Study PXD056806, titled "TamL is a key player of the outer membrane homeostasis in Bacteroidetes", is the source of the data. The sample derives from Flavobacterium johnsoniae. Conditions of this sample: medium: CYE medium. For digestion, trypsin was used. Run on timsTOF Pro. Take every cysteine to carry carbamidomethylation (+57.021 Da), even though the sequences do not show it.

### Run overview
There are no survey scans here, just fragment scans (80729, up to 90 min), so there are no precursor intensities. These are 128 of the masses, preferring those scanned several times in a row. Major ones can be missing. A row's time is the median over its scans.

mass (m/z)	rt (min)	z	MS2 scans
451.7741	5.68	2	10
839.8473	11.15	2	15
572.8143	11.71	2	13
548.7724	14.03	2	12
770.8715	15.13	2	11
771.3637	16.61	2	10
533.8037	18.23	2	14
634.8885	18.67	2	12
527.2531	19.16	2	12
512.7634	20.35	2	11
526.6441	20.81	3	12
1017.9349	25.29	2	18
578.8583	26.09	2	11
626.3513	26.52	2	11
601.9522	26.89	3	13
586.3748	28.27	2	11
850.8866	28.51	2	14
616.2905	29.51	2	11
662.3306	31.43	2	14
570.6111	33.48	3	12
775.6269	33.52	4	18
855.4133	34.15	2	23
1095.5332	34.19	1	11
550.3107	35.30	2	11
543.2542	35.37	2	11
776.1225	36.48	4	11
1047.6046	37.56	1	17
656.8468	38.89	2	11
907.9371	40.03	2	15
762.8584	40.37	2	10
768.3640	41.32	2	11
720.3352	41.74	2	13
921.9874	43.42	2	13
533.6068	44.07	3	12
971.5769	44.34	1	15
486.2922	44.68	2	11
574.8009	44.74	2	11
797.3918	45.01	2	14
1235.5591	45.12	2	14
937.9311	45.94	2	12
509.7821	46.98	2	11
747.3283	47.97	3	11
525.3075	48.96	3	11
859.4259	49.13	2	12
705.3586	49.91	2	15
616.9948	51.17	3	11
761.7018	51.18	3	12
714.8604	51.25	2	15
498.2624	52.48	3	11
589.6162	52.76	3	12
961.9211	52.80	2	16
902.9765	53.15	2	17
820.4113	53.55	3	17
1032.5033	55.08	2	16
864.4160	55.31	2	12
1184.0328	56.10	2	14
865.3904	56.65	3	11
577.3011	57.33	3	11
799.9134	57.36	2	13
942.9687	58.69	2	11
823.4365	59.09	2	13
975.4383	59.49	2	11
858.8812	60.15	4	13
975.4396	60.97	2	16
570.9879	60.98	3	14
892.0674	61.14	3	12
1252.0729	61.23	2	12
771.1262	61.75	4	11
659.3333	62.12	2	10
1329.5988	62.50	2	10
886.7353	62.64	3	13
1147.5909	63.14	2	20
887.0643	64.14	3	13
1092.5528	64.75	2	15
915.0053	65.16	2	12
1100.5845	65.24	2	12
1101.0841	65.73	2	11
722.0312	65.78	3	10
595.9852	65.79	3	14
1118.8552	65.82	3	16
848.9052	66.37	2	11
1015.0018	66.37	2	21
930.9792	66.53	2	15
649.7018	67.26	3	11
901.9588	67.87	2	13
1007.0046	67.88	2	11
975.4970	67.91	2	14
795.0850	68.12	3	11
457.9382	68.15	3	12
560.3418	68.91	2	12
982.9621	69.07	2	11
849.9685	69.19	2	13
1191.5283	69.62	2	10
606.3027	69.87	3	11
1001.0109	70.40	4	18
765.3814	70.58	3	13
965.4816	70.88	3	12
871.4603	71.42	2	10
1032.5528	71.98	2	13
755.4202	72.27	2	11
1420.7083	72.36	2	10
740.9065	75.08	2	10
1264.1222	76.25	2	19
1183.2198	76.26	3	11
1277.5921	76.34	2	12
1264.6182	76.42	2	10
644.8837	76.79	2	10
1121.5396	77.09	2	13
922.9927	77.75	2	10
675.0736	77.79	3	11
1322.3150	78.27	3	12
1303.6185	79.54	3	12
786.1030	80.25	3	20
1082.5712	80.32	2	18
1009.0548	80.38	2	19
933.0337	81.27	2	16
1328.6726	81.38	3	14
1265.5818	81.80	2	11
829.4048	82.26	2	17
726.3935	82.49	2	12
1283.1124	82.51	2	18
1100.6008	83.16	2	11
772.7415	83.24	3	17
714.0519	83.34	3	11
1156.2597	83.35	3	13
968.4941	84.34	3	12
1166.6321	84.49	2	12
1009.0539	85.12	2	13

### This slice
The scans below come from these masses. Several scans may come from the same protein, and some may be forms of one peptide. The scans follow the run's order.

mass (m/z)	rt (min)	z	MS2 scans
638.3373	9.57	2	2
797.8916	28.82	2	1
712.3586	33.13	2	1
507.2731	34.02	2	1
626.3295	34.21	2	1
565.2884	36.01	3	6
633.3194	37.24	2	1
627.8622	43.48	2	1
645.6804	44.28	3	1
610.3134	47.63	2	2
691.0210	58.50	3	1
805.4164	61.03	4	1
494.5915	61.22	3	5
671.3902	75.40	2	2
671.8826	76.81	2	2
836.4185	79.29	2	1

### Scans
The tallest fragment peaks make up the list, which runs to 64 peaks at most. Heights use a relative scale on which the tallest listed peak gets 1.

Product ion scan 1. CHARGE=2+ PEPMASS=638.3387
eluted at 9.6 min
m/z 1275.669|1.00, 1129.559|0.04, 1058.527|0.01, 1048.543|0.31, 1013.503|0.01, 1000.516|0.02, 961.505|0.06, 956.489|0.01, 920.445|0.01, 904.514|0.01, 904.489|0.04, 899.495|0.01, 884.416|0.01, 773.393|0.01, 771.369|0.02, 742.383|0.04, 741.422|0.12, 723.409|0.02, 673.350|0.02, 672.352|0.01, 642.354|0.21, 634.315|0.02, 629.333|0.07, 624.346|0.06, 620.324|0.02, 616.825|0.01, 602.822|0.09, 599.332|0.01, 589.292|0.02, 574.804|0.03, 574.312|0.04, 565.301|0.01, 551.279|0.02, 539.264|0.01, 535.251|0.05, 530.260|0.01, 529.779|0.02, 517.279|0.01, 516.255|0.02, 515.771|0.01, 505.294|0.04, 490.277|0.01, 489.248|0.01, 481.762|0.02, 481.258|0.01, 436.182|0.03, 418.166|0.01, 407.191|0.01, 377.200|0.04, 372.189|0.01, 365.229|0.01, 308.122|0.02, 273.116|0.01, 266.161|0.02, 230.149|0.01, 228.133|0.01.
Matches:
1. AGVSGYVHKTEK, 0.99
Source protein: Two component transcriptional regulator, LuxR family (SAMN05444388_101114, A0A1M5FV01)
Assigned peaks:
* 228.133 = b3
* 230.149 = int. KT
* 266.161 = int. HK
* 308.122 = int. SGY
* 365.229 = int. VHK
* 372.189 = b5
* 377.200 = y3
* 407.191 = int. VSGY
* 481.258 = y8++
* 505.294 = y4
* 515.771 = y9-H2O++
* 516.255 = y9-NH3++
* 535.251 = b6
* 565.301 = y10-H2O++
* 574.312 = y10++
* 602.822 = y11++
* 624.346 = y5-H2O
* 629.333 = precursor-H2O++
* 634.315 = b7
* 642.354 = y5
* 723.409 = y6-H2O
* 741.422 = y6
* 771.369 = b8
* 904.489 = y7
* 961.505 = y8
* 1000.516 = b10
* 1048.543 = y9
* 1129.559 = b11
* 1275.669 = precursor

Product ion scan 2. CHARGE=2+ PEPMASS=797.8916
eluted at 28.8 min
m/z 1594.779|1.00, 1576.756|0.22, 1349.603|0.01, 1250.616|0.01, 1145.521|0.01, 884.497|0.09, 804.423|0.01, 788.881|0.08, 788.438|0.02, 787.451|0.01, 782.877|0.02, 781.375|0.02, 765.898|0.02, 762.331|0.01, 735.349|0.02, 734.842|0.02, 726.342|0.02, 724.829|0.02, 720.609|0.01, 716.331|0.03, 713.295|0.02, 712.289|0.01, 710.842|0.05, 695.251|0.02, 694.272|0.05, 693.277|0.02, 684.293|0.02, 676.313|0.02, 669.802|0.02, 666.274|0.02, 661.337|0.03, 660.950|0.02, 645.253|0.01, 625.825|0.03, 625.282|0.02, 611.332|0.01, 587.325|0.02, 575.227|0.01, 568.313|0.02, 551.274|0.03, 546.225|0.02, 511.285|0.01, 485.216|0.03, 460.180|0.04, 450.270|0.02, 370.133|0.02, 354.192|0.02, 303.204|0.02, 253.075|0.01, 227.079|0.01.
Matches:
1. CLADNHPVTHFGVK, 0.99
Source protein: Two component transcriptional regulator, LuxR family (SAMN05444388_101114, A0A1M5FV01)
Assigned peaks:
* 303.204 = y3
* 450.270 = y4
* 460.180 = b4
* 511.285 = y9++
* 568.313 = y10++
* 587.325 = y5
* 625.825 = y11++
* 661.337 = y12++
* 693.277 = b6-H2O
* 694.272 = b6-NH3
* 716.331 = b13-NH3++
* 724.829 = b13++
* 787.451 = y7
* 788.881 = precursor-H2O++
* 884.497 = y8
* 1145.521 = b10
* 1250.616 = y11
* 1349.603 = b12
* 1594.779 = precursor

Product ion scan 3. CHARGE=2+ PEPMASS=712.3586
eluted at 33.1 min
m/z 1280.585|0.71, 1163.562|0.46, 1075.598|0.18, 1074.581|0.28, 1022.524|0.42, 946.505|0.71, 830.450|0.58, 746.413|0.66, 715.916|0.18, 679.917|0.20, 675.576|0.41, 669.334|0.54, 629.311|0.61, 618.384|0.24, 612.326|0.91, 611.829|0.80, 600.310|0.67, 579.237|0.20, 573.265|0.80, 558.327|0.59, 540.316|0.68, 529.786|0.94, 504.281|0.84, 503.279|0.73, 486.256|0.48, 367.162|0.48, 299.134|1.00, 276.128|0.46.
Matches:
1. SDFQTVKDLENK, 0.99
Source protein: ABC-type nitrate/sulfonate/bicarbonate transport system, substrate-binding protein (SAMN05444388_110151, A0A1M6TME9)
Assigned peaks:
* 486.256 = y4-NH3
* 503.279 = y4
* 579.237 = b5
* 600.310 = y5-H2O
* 746.413 = y6
* 946.505 = y8
* 1074.581 = y9
* 1163.562 = b10

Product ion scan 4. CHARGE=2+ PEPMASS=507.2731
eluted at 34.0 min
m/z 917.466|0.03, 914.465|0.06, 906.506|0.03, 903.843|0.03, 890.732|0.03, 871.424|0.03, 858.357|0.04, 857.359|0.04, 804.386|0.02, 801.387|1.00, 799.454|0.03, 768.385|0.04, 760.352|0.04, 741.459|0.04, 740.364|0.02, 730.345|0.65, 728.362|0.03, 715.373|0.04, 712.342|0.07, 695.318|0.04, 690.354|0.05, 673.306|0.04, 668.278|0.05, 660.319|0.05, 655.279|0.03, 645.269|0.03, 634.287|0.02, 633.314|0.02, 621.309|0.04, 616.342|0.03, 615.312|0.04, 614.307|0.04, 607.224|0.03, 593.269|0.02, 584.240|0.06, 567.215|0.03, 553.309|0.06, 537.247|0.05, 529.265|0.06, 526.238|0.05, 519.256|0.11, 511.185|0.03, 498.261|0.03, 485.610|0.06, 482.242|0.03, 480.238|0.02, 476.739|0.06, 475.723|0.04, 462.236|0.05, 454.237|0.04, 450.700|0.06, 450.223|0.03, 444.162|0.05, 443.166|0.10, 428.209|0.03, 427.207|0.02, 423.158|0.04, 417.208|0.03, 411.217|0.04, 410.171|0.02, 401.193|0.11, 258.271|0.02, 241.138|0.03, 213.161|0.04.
Matches:
1. VIAPNGWEK, 0.98
Source protein: Peptidase family M1 possible nickel uptake system protein (Fjoh_2281, A5FHK8)
Assigned peaks:
* 213.161 = b2
* 401.193 = y7++
* 462.236 = y3
* 498.261 = precursor-H2O++
* 519.256 = y4
* 584.240 = int. PNGWE
* 712.342 = y6-H2O
* 730.345 = y6
* 801.387 = y7
* 914.465 = y8

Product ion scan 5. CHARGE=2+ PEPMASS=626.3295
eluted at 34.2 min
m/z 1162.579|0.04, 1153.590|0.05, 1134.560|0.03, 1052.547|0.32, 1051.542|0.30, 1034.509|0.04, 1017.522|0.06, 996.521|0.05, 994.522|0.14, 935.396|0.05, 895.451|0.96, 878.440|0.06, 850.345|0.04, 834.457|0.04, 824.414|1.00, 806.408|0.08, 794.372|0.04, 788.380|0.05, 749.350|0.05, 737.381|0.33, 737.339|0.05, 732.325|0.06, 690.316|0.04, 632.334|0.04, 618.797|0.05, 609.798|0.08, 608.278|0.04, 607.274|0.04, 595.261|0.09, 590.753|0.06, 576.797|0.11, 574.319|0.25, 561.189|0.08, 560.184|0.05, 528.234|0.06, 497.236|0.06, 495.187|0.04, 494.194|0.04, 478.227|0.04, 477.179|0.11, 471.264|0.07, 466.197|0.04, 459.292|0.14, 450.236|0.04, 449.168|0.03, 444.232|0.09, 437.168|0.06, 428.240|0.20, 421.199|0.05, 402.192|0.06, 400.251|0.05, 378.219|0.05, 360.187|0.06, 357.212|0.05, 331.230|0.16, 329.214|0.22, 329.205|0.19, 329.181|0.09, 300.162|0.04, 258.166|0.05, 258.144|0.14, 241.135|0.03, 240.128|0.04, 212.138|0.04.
Matches:
1. VTGVASYDGAIAK, 0.99
Source protein: Peptidase family M1 possible nickel uptake system protein (Fjoh_2281, A5FHK8)
Assigned peaks:
* 258.144 = b3
* 329.181 = int. TGVA
* 331.230 = y3
* 357.212 = b4
* 360.187 = y7-H2O++
* 437.168 = int. ASYD
* 459.292 = y5
* 574.319 = y6
* 576.797 = y12++
* 737.381 = y7
* 806.408 = y8-H2O
* 824.414 = y8
* 895.451 = y9
* 994.522 = y10
* 1034.509 = b11
* 1051.542 = y11
* 1052.547 = y11 iso1

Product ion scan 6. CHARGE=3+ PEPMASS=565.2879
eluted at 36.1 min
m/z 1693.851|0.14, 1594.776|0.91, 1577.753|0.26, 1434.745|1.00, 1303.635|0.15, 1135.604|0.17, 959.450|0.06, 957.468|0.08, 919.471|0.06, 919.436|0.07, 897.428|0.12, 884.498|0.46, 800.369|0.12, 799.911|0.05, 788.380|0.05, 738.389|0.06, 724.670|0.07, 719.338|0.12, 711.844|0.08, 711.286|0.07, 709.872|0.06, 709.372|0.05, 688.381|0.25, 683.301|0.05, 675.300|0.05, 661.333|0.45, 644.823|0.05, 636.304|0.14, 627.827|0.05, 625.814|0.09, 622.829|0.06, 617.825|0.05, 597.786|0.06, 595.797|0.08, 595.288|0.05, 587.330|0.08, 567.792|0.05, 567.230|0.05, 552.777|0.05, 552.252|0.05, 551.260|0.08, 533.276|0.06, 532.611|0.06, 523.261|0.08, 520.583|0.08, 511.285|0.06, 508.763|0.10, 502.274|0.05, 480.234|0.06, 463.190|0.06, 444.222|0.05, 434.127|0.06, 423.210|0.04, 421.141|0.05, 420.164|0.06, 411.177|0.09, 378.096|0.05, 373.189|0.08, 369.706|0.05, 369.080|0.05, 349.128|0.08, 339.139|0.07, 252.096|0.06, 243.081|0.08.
Relative to scan 2, this peptide measures about 99.07 Da heavier. Recurring here: scan 2's y5, y8, y9++, y11++ and y12++.
Matches:
1. VCLADNHPVTHFGVK, 0.99
Source protein: Two component transcriptional regulator, LuxR family (SAMN05444388_101114, A0A1M5FV01)
Assigned peaks:
* 373.189 = b3
* 444.222 = b4
* 502.274 = y9-H2O++
* 511.285 = y9++
* 587.330 = y5
* 625.814 = y11++
* 661.333 = y12++
* 688.381 = y6
* 709.372 = y13-NH3++
* 709.872 = y13-NH3++ iso1
* 884.498 = y8
* 1135.604 = y10
* 1303.635 = y12-H2O
* 1434.745 = y13
* 1577.753 = y14-NH3
* 1594.776 = y14
* 1693.851 = precursor

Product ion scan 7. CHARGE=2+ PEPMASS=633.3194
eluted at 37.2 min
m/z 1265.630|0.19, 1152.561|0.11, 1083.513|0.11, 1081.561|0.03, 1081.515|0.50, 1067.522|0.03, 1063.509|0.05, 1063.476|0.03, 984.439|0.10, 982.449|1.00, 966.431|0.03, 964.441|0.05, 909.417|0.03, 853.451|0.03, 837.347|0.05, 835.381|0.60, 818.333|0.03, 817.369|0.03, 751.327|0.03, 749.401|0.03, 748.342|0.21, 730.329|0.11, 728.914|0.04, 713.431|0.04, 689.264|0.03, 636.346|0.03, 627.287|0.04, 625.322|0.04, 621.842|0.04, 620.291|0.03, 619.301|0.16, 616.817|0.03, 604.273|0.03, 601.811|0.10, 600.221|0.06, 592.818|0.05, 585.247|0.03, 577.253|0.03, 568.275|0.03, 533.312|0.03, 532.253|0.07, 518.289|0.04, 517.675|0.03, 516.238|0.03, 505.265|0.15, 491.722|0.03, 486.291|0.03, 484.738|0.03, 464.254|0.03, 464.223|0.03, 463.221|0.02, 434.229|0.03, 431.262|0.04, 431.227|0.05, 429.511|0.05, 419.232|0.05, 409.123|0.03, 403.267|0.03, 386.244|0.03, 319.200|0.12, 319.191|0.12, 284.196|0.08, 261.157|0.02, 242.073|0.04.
Matches:
1. IAVFSENADTAK, 0.99
Source protein: Peptidase family M1 possible nickel uptake system protein (Fjoh_2281, A5FHK8)
Assigned peaks:
* 284.196 = b3
* 319.200 = y3
* 403.267 = a4
* 431.262 = b4
* 434.229 = y4
* 463.221 = int. VFSE
* 491.722 = y9++
* 505.265 = y5
* 518.289 = b5
* 532.253 = y10-H2O++
* 568.275 = y11-NH3++
* 619.301 = y6
* 730.329 = y7-H2O
* 748.342 = y7
* 817.369 = y8-H2O
* 835.381 = y8
* 964.441 = y9-H2O
* 982.449 = y9
* 1063.509 = y10-H2O
* 1081.515 = y10
* 1152.561 = y11
* 1265.630 = precursor

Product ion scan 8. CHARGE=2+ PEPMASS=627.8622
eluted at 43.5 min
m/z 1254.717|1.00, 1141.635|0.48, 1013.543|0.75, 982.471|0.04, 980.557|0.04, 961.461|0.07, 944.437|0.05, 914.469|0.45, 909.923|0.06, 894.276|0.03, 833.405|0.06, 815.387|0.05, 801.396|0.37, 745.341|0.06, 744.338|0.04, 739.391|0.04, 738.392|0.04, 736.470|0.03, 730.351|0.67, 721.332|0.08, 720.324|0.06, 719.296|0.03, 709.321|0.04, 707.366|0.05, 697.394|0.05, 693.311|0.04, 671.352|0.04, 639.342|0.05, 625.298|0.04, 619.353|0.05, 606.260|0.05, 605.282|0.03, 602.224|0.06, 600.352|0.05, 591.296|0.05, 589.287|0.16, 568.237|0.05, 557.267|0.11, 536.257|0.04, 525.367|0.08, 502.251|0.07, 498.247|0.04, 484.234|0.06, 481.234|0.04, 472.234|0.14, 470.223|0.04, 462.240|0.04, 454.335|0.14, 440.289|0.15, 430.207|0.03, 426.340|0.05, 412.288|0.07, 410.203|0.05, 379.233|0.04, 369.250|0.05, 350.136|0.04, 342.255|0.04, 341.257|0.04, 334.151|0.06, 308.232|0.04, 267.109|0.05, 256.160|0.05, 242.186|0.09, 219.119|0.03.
Relative to scan 4, this peptide measures about 241.18 Da heavier. Shared peaks include scan 4's y3, y6, y7 and y8. Shifted by that mass: scan 4's b2 to 454.335 (b4 here).
Matches:
1. IKVIAPNGWEK, 0.99
Source protein: Peptidase family M1 possible nickel uptake system protein (Fjoh_2281, A5FHK8)
Assigned peaks:
* 242.186 = b2
* 341.257 = b3
* 412.288 = int. KVIA
* 454.335 = b4
* 462.240 = y3
* 525.367 = b5
* 619.353 = precursor-NH3++
* 730.351 = y6
* 736.470 = b7
* 801.396 = y7
* 914.469 = y8
* 1013.543 = y9
* 1141.635 = y10
* 1254.717 = precursor

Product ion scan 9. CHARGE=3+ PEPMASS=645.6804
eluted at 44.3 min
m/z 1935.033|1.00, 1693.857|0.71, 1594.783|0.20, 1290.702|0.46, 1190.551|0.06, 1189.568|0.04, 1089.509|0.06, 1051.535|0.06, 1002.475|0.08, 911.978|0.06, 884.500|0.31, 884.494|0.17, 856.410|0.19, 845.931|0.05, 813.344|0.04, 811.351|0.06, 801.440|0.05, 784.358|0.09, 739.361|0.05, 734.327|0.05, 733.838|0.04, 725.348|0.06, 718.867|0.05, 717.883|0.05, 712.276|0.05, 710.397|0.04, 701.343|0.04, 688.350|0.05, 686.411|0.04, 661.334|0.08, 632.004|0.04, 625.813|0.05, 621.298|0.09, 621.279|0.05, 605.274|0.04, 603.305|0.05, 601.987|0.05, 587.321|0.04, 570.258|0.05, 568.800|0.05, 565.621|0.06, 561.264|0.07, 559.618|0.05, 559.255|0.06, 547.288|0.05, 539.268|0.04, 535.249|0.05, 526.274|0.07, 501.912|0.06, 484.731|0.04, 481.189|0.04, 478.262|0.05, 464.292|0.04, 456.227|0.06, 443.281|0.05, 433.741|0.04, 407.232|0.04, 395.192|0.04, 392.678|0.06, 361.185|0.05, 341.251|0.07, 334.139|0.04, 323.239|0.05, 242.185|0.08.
Compared with scan 6, the neutral mass is about 241.18 Da heavier. Shared peaks include scan 6's y5, y8, y11++, y12++ and y14.
Matches:
1. IKVCLADNHPVTHFGVK, 0.90
Source protein: Two component transcriptional regulator, LuxR family (SAMN05444388_101114, A0A1M5FV01)
Assigned peaks:
* 242.185 = b2
* 323.239 = b3-H2O
* 341.251 = b3
* 433.741 = y8-H2O++
* 526.274 = b9++
* 587.321 = y5
* 625.813 = y11++
* 661.334 = y12++
* 717.883 = y13++
* 884.500 = y8
* 1051.535 = b9
* 1594.783 = y14
* 1693.857 = y15
* 1935.033 = precursor
Likely interfering peptide: VTSFAYPYGER (2+, m/z 645.31): y3 361.185, y5 621.298, y6 784.358, y8 1002.475, y10 1190.551

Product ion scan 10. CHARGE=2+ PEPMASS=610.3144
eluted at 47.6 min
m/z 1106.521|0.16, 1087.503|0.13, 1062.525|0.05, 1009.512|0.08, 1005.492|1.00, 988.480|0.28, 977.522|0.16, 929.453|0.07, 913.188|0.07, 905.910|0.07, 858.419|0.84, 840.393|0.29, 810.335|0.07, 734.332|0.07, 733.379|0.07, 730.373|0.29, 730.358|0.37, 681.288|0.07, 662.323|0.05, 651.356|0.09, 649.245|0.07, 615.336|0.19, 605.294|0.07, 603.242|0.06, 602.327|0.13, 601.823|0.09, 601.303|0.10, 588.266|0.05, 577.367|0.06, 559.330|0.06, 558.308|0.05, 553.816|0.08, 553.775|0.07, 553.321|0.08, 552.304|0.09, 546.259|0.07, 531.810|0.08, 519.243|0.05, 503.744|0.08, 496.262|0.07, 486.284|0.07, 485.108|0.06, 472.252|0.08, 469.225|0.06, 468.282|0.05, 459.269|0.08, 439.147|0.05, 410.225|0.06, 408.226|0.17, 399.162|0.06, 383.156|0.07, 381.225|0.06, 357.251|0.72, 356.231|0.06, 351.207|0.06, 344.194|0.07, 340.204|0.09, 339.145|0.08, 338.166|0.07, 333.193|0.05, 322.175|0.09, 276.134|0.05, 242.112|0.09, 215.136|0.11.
Matches:
1. LTFQDEEPIK, 0.99
Source protein: DNA-binding response regulator, OmpR family, contains REC and winged-helix (WHTH) domain (SAMN05444388_104116, A0A1M5MBT7)
Assigned peaks:
* 215.136 = b2
* 276.134 = int. FQ
* 344.194 = b3-H2O
* 357.251 = y3
* 468.282 = y4-H2O
* 472.252 = b4-H2O
* 486.284 = y4
* 553.775 = y9++
* 588.266 = b5-NH3
* 601.303 = precursor-H2O++
* 605.294 = b5
* 615.336 = y5
* 730.358 = y6
* 734.332 = b6
* 840.393 = y7-H2O
* 858.419 = y7
* 988.480 = y8-NH3
* 1005.492 = y8
* 1106.521 = y9

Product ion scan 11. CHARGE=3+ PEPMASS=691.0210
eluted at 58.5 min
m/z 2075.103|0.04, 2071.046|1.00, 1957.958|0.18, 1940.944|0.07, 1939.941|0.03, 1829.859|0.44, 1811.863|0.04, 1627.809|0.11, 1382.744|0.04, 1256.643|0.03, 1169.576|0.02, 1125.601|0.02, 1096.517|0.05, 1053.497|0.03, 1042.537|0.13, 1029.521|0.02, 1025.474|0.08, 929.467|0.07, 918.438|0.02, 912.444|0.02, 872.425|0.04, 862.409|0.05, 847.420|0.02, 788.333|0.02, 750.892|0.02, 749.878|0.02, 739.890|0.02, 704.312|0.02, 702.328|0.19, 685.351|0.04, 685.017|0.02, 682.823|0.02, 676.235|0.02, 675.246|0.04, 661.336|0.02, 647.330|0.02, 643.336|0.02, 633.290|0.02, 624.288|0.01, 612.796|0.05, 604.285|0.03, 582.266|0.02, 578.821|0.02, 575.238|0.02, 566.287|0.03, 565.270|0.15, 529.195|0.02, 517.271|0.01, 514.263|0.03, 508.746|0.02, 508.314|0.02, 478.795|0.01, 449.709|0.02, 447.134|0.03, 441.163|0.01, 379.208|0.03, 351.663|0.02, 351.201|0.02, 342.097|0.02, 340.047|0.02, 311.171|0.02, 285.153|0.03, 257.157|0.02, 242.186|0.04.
Matches:
1. LKSDEDVEILNIHGEGFR, 0.99
Source protein: DNA-binding response regulator, OmpR family, contains REC and winged-helix (WHTH) domain (SAMN05444388_104116, A0A1M5MBT7)
Assigned peaks:
* 242.186 = b2
* 351.663 = y6++
* 379.208 = y3
* 447.134 = int. SDED
* 449.709 = b8-H2O++
* 565.270 = y5
* 685.017 = precursor-H2O+++
* 685.351 = b12++
* 702.328 = y6
* 749.878 = y13++
* 912.444 = y8-NH3
* 929.467 = y8
* 1029.521 = b9
* 1042.537 = y9
* 1256.643 = b11
* 1627.809 = y14
* 1811.863 = y16-H2O
* 1829.859 = y16
* 1939.941 = y17-H2O
* 1940.944 = y17-NH3
* 1957.958 = y17
* 2071.046 = precursor

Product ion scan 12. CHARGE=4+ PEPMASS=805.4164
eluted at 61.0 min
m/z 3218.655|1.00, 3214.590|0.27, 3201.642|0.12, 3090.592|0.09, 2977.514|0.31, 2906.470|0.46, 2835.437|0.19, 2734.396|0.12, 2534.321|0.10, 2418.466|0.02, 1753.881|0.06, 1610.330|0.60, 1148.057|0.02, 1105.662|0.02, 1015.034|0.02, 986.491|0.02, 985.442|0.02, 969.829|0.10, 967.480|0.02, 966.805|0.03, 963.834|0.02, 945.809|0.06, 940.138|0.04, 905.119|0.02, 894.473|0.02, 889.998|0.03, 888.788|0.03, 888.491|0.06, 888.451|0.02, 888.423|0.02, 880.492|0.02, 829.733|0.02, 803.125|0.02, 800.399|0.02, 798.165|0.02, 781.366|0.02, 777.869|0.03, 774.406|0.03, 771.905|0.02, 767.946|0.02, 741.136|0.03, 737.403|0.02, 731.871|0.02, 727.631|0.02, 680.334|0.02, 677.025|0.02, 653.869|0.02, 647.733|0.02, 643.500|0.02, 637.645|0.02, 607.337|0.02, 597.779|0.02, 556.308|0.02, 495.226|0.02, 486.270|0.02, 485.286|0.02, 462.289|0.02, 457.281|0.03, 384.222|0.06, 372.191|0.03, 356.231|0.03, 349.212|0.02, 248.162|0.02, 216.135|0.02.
Matches: no confident match

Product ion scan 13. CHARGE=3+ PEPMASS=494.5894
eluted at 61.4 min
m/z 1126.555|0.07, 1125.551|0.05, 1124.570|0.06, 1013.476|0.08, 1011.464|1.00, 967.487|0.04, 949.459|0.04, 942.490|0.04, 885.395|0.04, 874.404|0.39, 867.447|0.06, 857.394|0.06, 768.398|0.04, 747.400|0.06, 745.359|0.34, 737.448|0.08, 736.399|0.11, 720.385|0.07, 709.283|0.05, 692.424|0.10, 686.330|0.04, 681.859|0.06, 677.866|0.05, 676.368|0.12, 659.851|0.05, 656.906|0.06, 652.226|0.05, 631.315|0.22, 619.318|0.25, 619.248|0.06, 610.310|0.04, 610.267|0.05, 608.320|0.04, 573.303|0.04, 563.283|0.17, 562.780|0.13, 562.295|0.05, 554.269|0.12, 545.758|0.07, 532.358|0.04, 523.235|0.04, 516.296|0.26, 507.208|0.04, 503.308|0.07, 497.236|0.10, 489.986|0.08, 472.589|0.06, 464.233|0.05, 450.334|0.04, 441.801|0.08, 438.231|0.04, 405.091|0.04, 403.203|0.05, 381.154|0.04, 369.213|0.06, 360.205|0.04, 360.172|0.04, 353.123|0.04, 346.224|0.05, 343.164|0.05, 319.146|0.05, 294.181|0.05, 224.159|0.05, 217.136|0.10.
Matches:
1. MLILHENDLMPR, 0.99
Source protein: DNA-binding response regulator, OmpR family, contains REC and winged-helix (WHTH) domain (SAMN05444388_104116, A0A1M5MBT7)
Assigned peaks:
* 217.136 = a2
* 360.205 = b6-H2O++
* 497.236 = y8-H2O++
* 516.296 = y4
* 554.269 = y9-NH3++
* 562.780 = y9++
* 563.283 = y9++ iso1
* 610.310 = y10-H2O++
* 619.318 = y10++
* 631.315 = y5
* 745.359 = y6
* 857.394 = y7-NH3
* 874.404 = y7
* 949.459 = b8-NH3
* 1011.464 = y8
* 1124.570 = y9

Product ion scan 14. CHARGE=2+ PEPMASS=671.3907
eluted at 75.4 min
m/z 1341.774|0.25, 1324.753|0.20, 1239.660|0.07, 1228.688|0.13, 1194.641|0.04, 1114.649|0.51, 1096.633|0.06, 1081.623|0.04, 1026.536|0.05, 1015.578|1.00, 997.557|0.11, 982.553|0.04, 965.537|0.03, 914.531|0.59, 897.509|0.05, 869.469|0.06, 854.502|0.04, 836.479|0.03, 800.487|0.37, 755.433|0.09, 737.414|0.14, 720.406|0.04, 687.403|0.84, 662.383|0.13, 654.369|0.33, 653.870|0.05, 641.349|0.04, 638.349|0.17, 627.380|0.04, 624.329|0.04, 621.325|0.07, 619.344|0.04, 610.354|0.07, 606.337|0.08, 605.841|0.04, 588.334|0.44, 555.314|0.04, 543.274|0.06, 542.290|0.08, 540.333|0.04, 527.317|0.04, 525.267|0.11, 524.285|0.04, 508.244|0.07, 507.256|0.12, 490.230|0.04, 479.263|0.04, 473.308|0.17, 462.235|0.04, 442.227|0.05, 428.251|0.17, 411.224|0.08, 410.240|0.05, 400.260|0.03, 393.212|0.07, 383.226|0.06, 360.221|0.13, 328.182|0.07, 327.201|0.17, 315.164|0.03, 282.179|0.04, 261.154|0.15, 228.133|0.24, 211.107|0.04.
Matches:
1. LNVTNLVDLVNK, 0.99
Source protein: Two component transcriptional regulator, LuxR family (SAMN05444388_101114, A0A1M5FV01)
Assigned peaks:
* 211.107 = b2-NH3
* 228.133 = b2
* 261.154 = y2
* 315.164 = int. NVT
* 327.201 = b3
* 360.221 = y3
* 410.240 = b4-H2O
* 411.224 = b4-NH3
* 428.251 = b4
* 442.227 = int. NLVD
* 473.308 = y4
* 524.285 = b5-H2O
* 525.267 = b5-NH3
* 542.290 = b5
* 588.334 = y5
* 605.841 = y11-H2O++
* 606.337 = y11-NH3++
* 638.349 = b6-NH3
* 662.383 = precursor-H2O++
* 687.403 = y6
* 737.414 = b7-NH3
* 800.487 = y7
* 869.469 = b8
* 897.509 = y8-NH3
* 914.531 = y8
* 965.537 = b9-NH3
* 982.553 = b9
* 997.557 = y9-H2O
* 1015.578 = y9
* 1081.623 = b10
* 1096.633 = y10-H2O
* 1114.649 = y10
* 1228.688 = y11
* 1341.774 = precursor

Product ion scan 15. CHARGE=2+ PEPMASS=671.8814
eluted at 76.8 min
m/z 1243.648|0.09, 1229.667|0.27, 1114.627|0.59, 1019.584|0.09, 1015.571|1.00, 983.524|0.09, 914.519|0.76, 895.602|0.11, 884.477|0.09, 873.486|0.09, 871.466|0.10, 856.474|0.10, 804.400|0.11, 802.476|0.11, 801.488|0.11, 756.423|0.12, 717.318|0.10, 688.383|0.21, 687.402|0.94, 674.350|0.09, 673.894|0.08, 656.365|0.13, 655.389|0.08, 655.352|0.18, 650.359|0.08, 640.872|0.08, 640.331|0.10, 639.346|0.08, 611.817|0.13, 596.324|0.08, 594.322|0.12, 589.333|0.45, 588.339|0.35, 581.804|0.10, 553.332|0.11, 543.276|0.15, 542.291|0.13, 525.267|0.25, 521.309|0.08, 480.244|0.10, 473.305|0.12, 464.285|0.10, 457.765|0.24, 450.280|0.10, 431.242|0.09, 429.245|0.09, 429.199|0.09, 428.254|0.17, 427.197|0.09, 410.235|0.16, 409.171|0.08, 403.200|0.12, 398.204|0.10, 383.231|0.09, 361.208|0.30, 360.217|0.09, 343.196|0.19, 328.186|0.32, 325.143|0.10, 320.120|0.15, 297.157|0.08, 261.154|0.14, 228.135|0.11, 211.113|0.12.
Against scan 14, the neutral mass is about 0.98 Da heavier. Shared peaks include that scan's y2, y3, y4, y5, y6, y8, y9 and y10. Shifted by that mass: that scan's b3 to 328.186, b5 to 543.276, b9 to 983.524, y11 to 1229.667.
Matches:
1. LN[Deamidated]VTNLVDLVNK, 0.98
Source protein: Two component transcriptional regulator, LuxR family (SAMN05444388_101114, A0A1M5FV01)
Assigned peaks:
* 261.154 = y2
* 328.186 = b3
* 343.196 = y3-NH3
* 360.217 = y3
* 457.765 = y8++
* 473.305 = y4
* 525.267 = b5-H2O
* 543.276 = b5
* 588.339 = y5
* 656.365 = b6
* 687.402 = y6
* 914.519 = y8
* 983.524 = b9
* 1015.571 = y9
* 1114.627 = y10
* 1229.667 = y11

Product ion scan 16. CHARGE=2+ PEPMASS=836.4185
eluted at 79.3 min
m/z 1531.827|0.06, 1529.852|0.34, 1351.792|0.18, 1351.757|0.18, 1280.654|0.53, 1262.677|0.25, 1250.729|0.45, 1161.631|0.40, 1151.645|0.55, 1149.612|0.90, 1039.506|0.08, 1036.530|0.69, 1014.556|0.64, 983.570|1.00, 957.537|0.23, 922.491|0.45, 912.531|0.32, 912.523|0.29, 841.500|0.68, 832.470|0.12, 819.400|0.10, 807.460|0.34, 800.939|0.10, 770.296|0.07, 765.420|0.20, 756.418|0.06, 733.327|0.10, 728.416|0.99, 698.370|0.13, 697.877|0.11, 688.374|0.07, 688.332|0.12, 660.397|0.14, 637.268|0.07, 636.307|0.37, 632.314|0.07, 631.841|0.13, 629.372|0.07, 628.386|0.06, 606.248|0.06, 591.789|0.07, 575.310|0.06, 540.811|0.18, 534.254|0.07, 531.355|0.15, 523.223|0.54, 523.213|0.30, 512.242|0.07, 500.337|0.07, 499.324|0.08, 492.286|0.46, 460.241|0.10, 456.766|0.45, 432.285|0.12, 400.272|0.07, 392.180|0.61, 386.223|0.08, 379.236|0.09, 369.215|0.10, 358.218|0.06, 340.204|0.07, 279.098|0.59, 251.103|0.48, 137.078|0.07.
Matches:
1. DYLMLNDFEVTLAK, 0.99
Source protein: DNA-binding response regulator, OmpR family, contains REC and winged-helix (WHTH) domain (SAMN05444388_104116, A0A1M5MBT7)
Assigned peaks:
* 251.103 = a2
* 279.098 = b2
* 358.218 = int. LML
* 392.180 = b3
* 432.285 = y4
* 523.223 = b4
* 531.355 = y5
* 575.310 = y10++
* 632.314 = y11-NH3++
* 636.307 = b5
* 660.397 = y6
* 688.374 = y12-H2O++
* 733.327 = b6-NH3
* 807.460 = y7
* 922.491 = y8
* 1036.530 = y9
* 1149.612 = y10
* 1280.654 = y11

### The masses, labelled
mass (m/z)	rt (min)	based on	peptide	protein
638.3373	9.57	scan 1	AGVSGYVHKTEK	Two component transcriptional regulator, LuxR family (A0A1M5FV01)
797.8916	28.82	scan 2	CLADNHPVTHFGVK	Two component transcriptional regulator, LuxR family (A0A1M5FV01)
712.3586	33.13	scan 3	SDFQTVKDLENK	ABC-type nitrate/sulfonate/bicarbonate transport system, substrate-binding protein (A0A1M6TME9)
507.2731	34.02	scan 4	VIAPNGWEK	Peptidase family M1 possible nickel uptake system protein (A5FHK8)
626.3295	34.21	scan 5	VTGVASYDGAIAK	Peptidase family M1 possible nickel uptake system protein (A5FHK8)
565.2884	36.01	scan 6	VCLADNHPVTHFGVK	Two component transcriptional regulator, LuxR family (A0A1M5FV01)
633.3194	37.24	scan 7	IAVFSENADTAK	Peptidase family M1 possible nickel uptake system protein (A5FHK8)
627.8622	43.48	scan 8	IKVIAPNGWEK	Peptidase family M1 possible nickel uptake system protein (A5FHK8)
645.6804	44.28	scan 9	IKVCLADNHPVTHFGVK	Two component transcriptional regulator, LuxR family (A0A1M5FV01)
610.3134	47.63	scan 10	LTFQDEEPIK	DNA-binding response regulator, OmpR family, contains REC and winged-helix (WHTH) domain (A0A1M5MBT7)
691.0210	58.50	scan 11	LKSDEDVEILNIHGEGFR	DNA-binding response regulator, OmpR family, contains REC and winged-helix (WHTH) domain (A0A1M5MBT7)
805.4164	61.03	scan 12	unknown	-
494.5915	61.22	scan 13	MLILHENDLMPR	DNA-binding response regulator, OmpR family, contains REC and winged-helix (WHTH) domain (A0A1M5MBT7)
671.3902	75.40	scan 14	LNVTNLVDLVNK	Two component transcriptional regulator, LuxR family (A0A1M5FV01)
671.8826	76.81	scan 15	LN[Deamidated]VTNLVDLVNK	Two component transcriptional regulator, LuxR family (A0A1M5FV01)
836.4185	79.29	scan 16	DYLMLNDFEVTLAK	DNA-binding response regulator, OmpR family, contains REC and winged-helix (WHTH) domain (A0A1M5MBT7)

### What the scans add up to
- Scans 1, 2, 6, 9, 14 and 15: 5 peptides of Two component transcriptional regulator, LuxR family (SAMN05444388_101114, A0A1M5FV01). These scans cover residues 2-18, 96-107 and 191-202 of its 209 residues.
- Scans 4, 5, 7 and 8: 4 peptides of Peptidase family M1 possible nickel uptake system protein (Fjoh_2281, A5FHK8). These scans cover residues 146-157, 162-174 and 178-188 of its 241 residues.
- Scans 10, 11, 13 and 16: 4 peptides of DNA-binding response regulator, OmpR family, contains REC and winged-helix (WHTH) domain (SAMN05444388_104116, A0A1M5MBT7). These scans cover residues 23-36, 151-160, 171-182 and 212-229 of its 238 residues.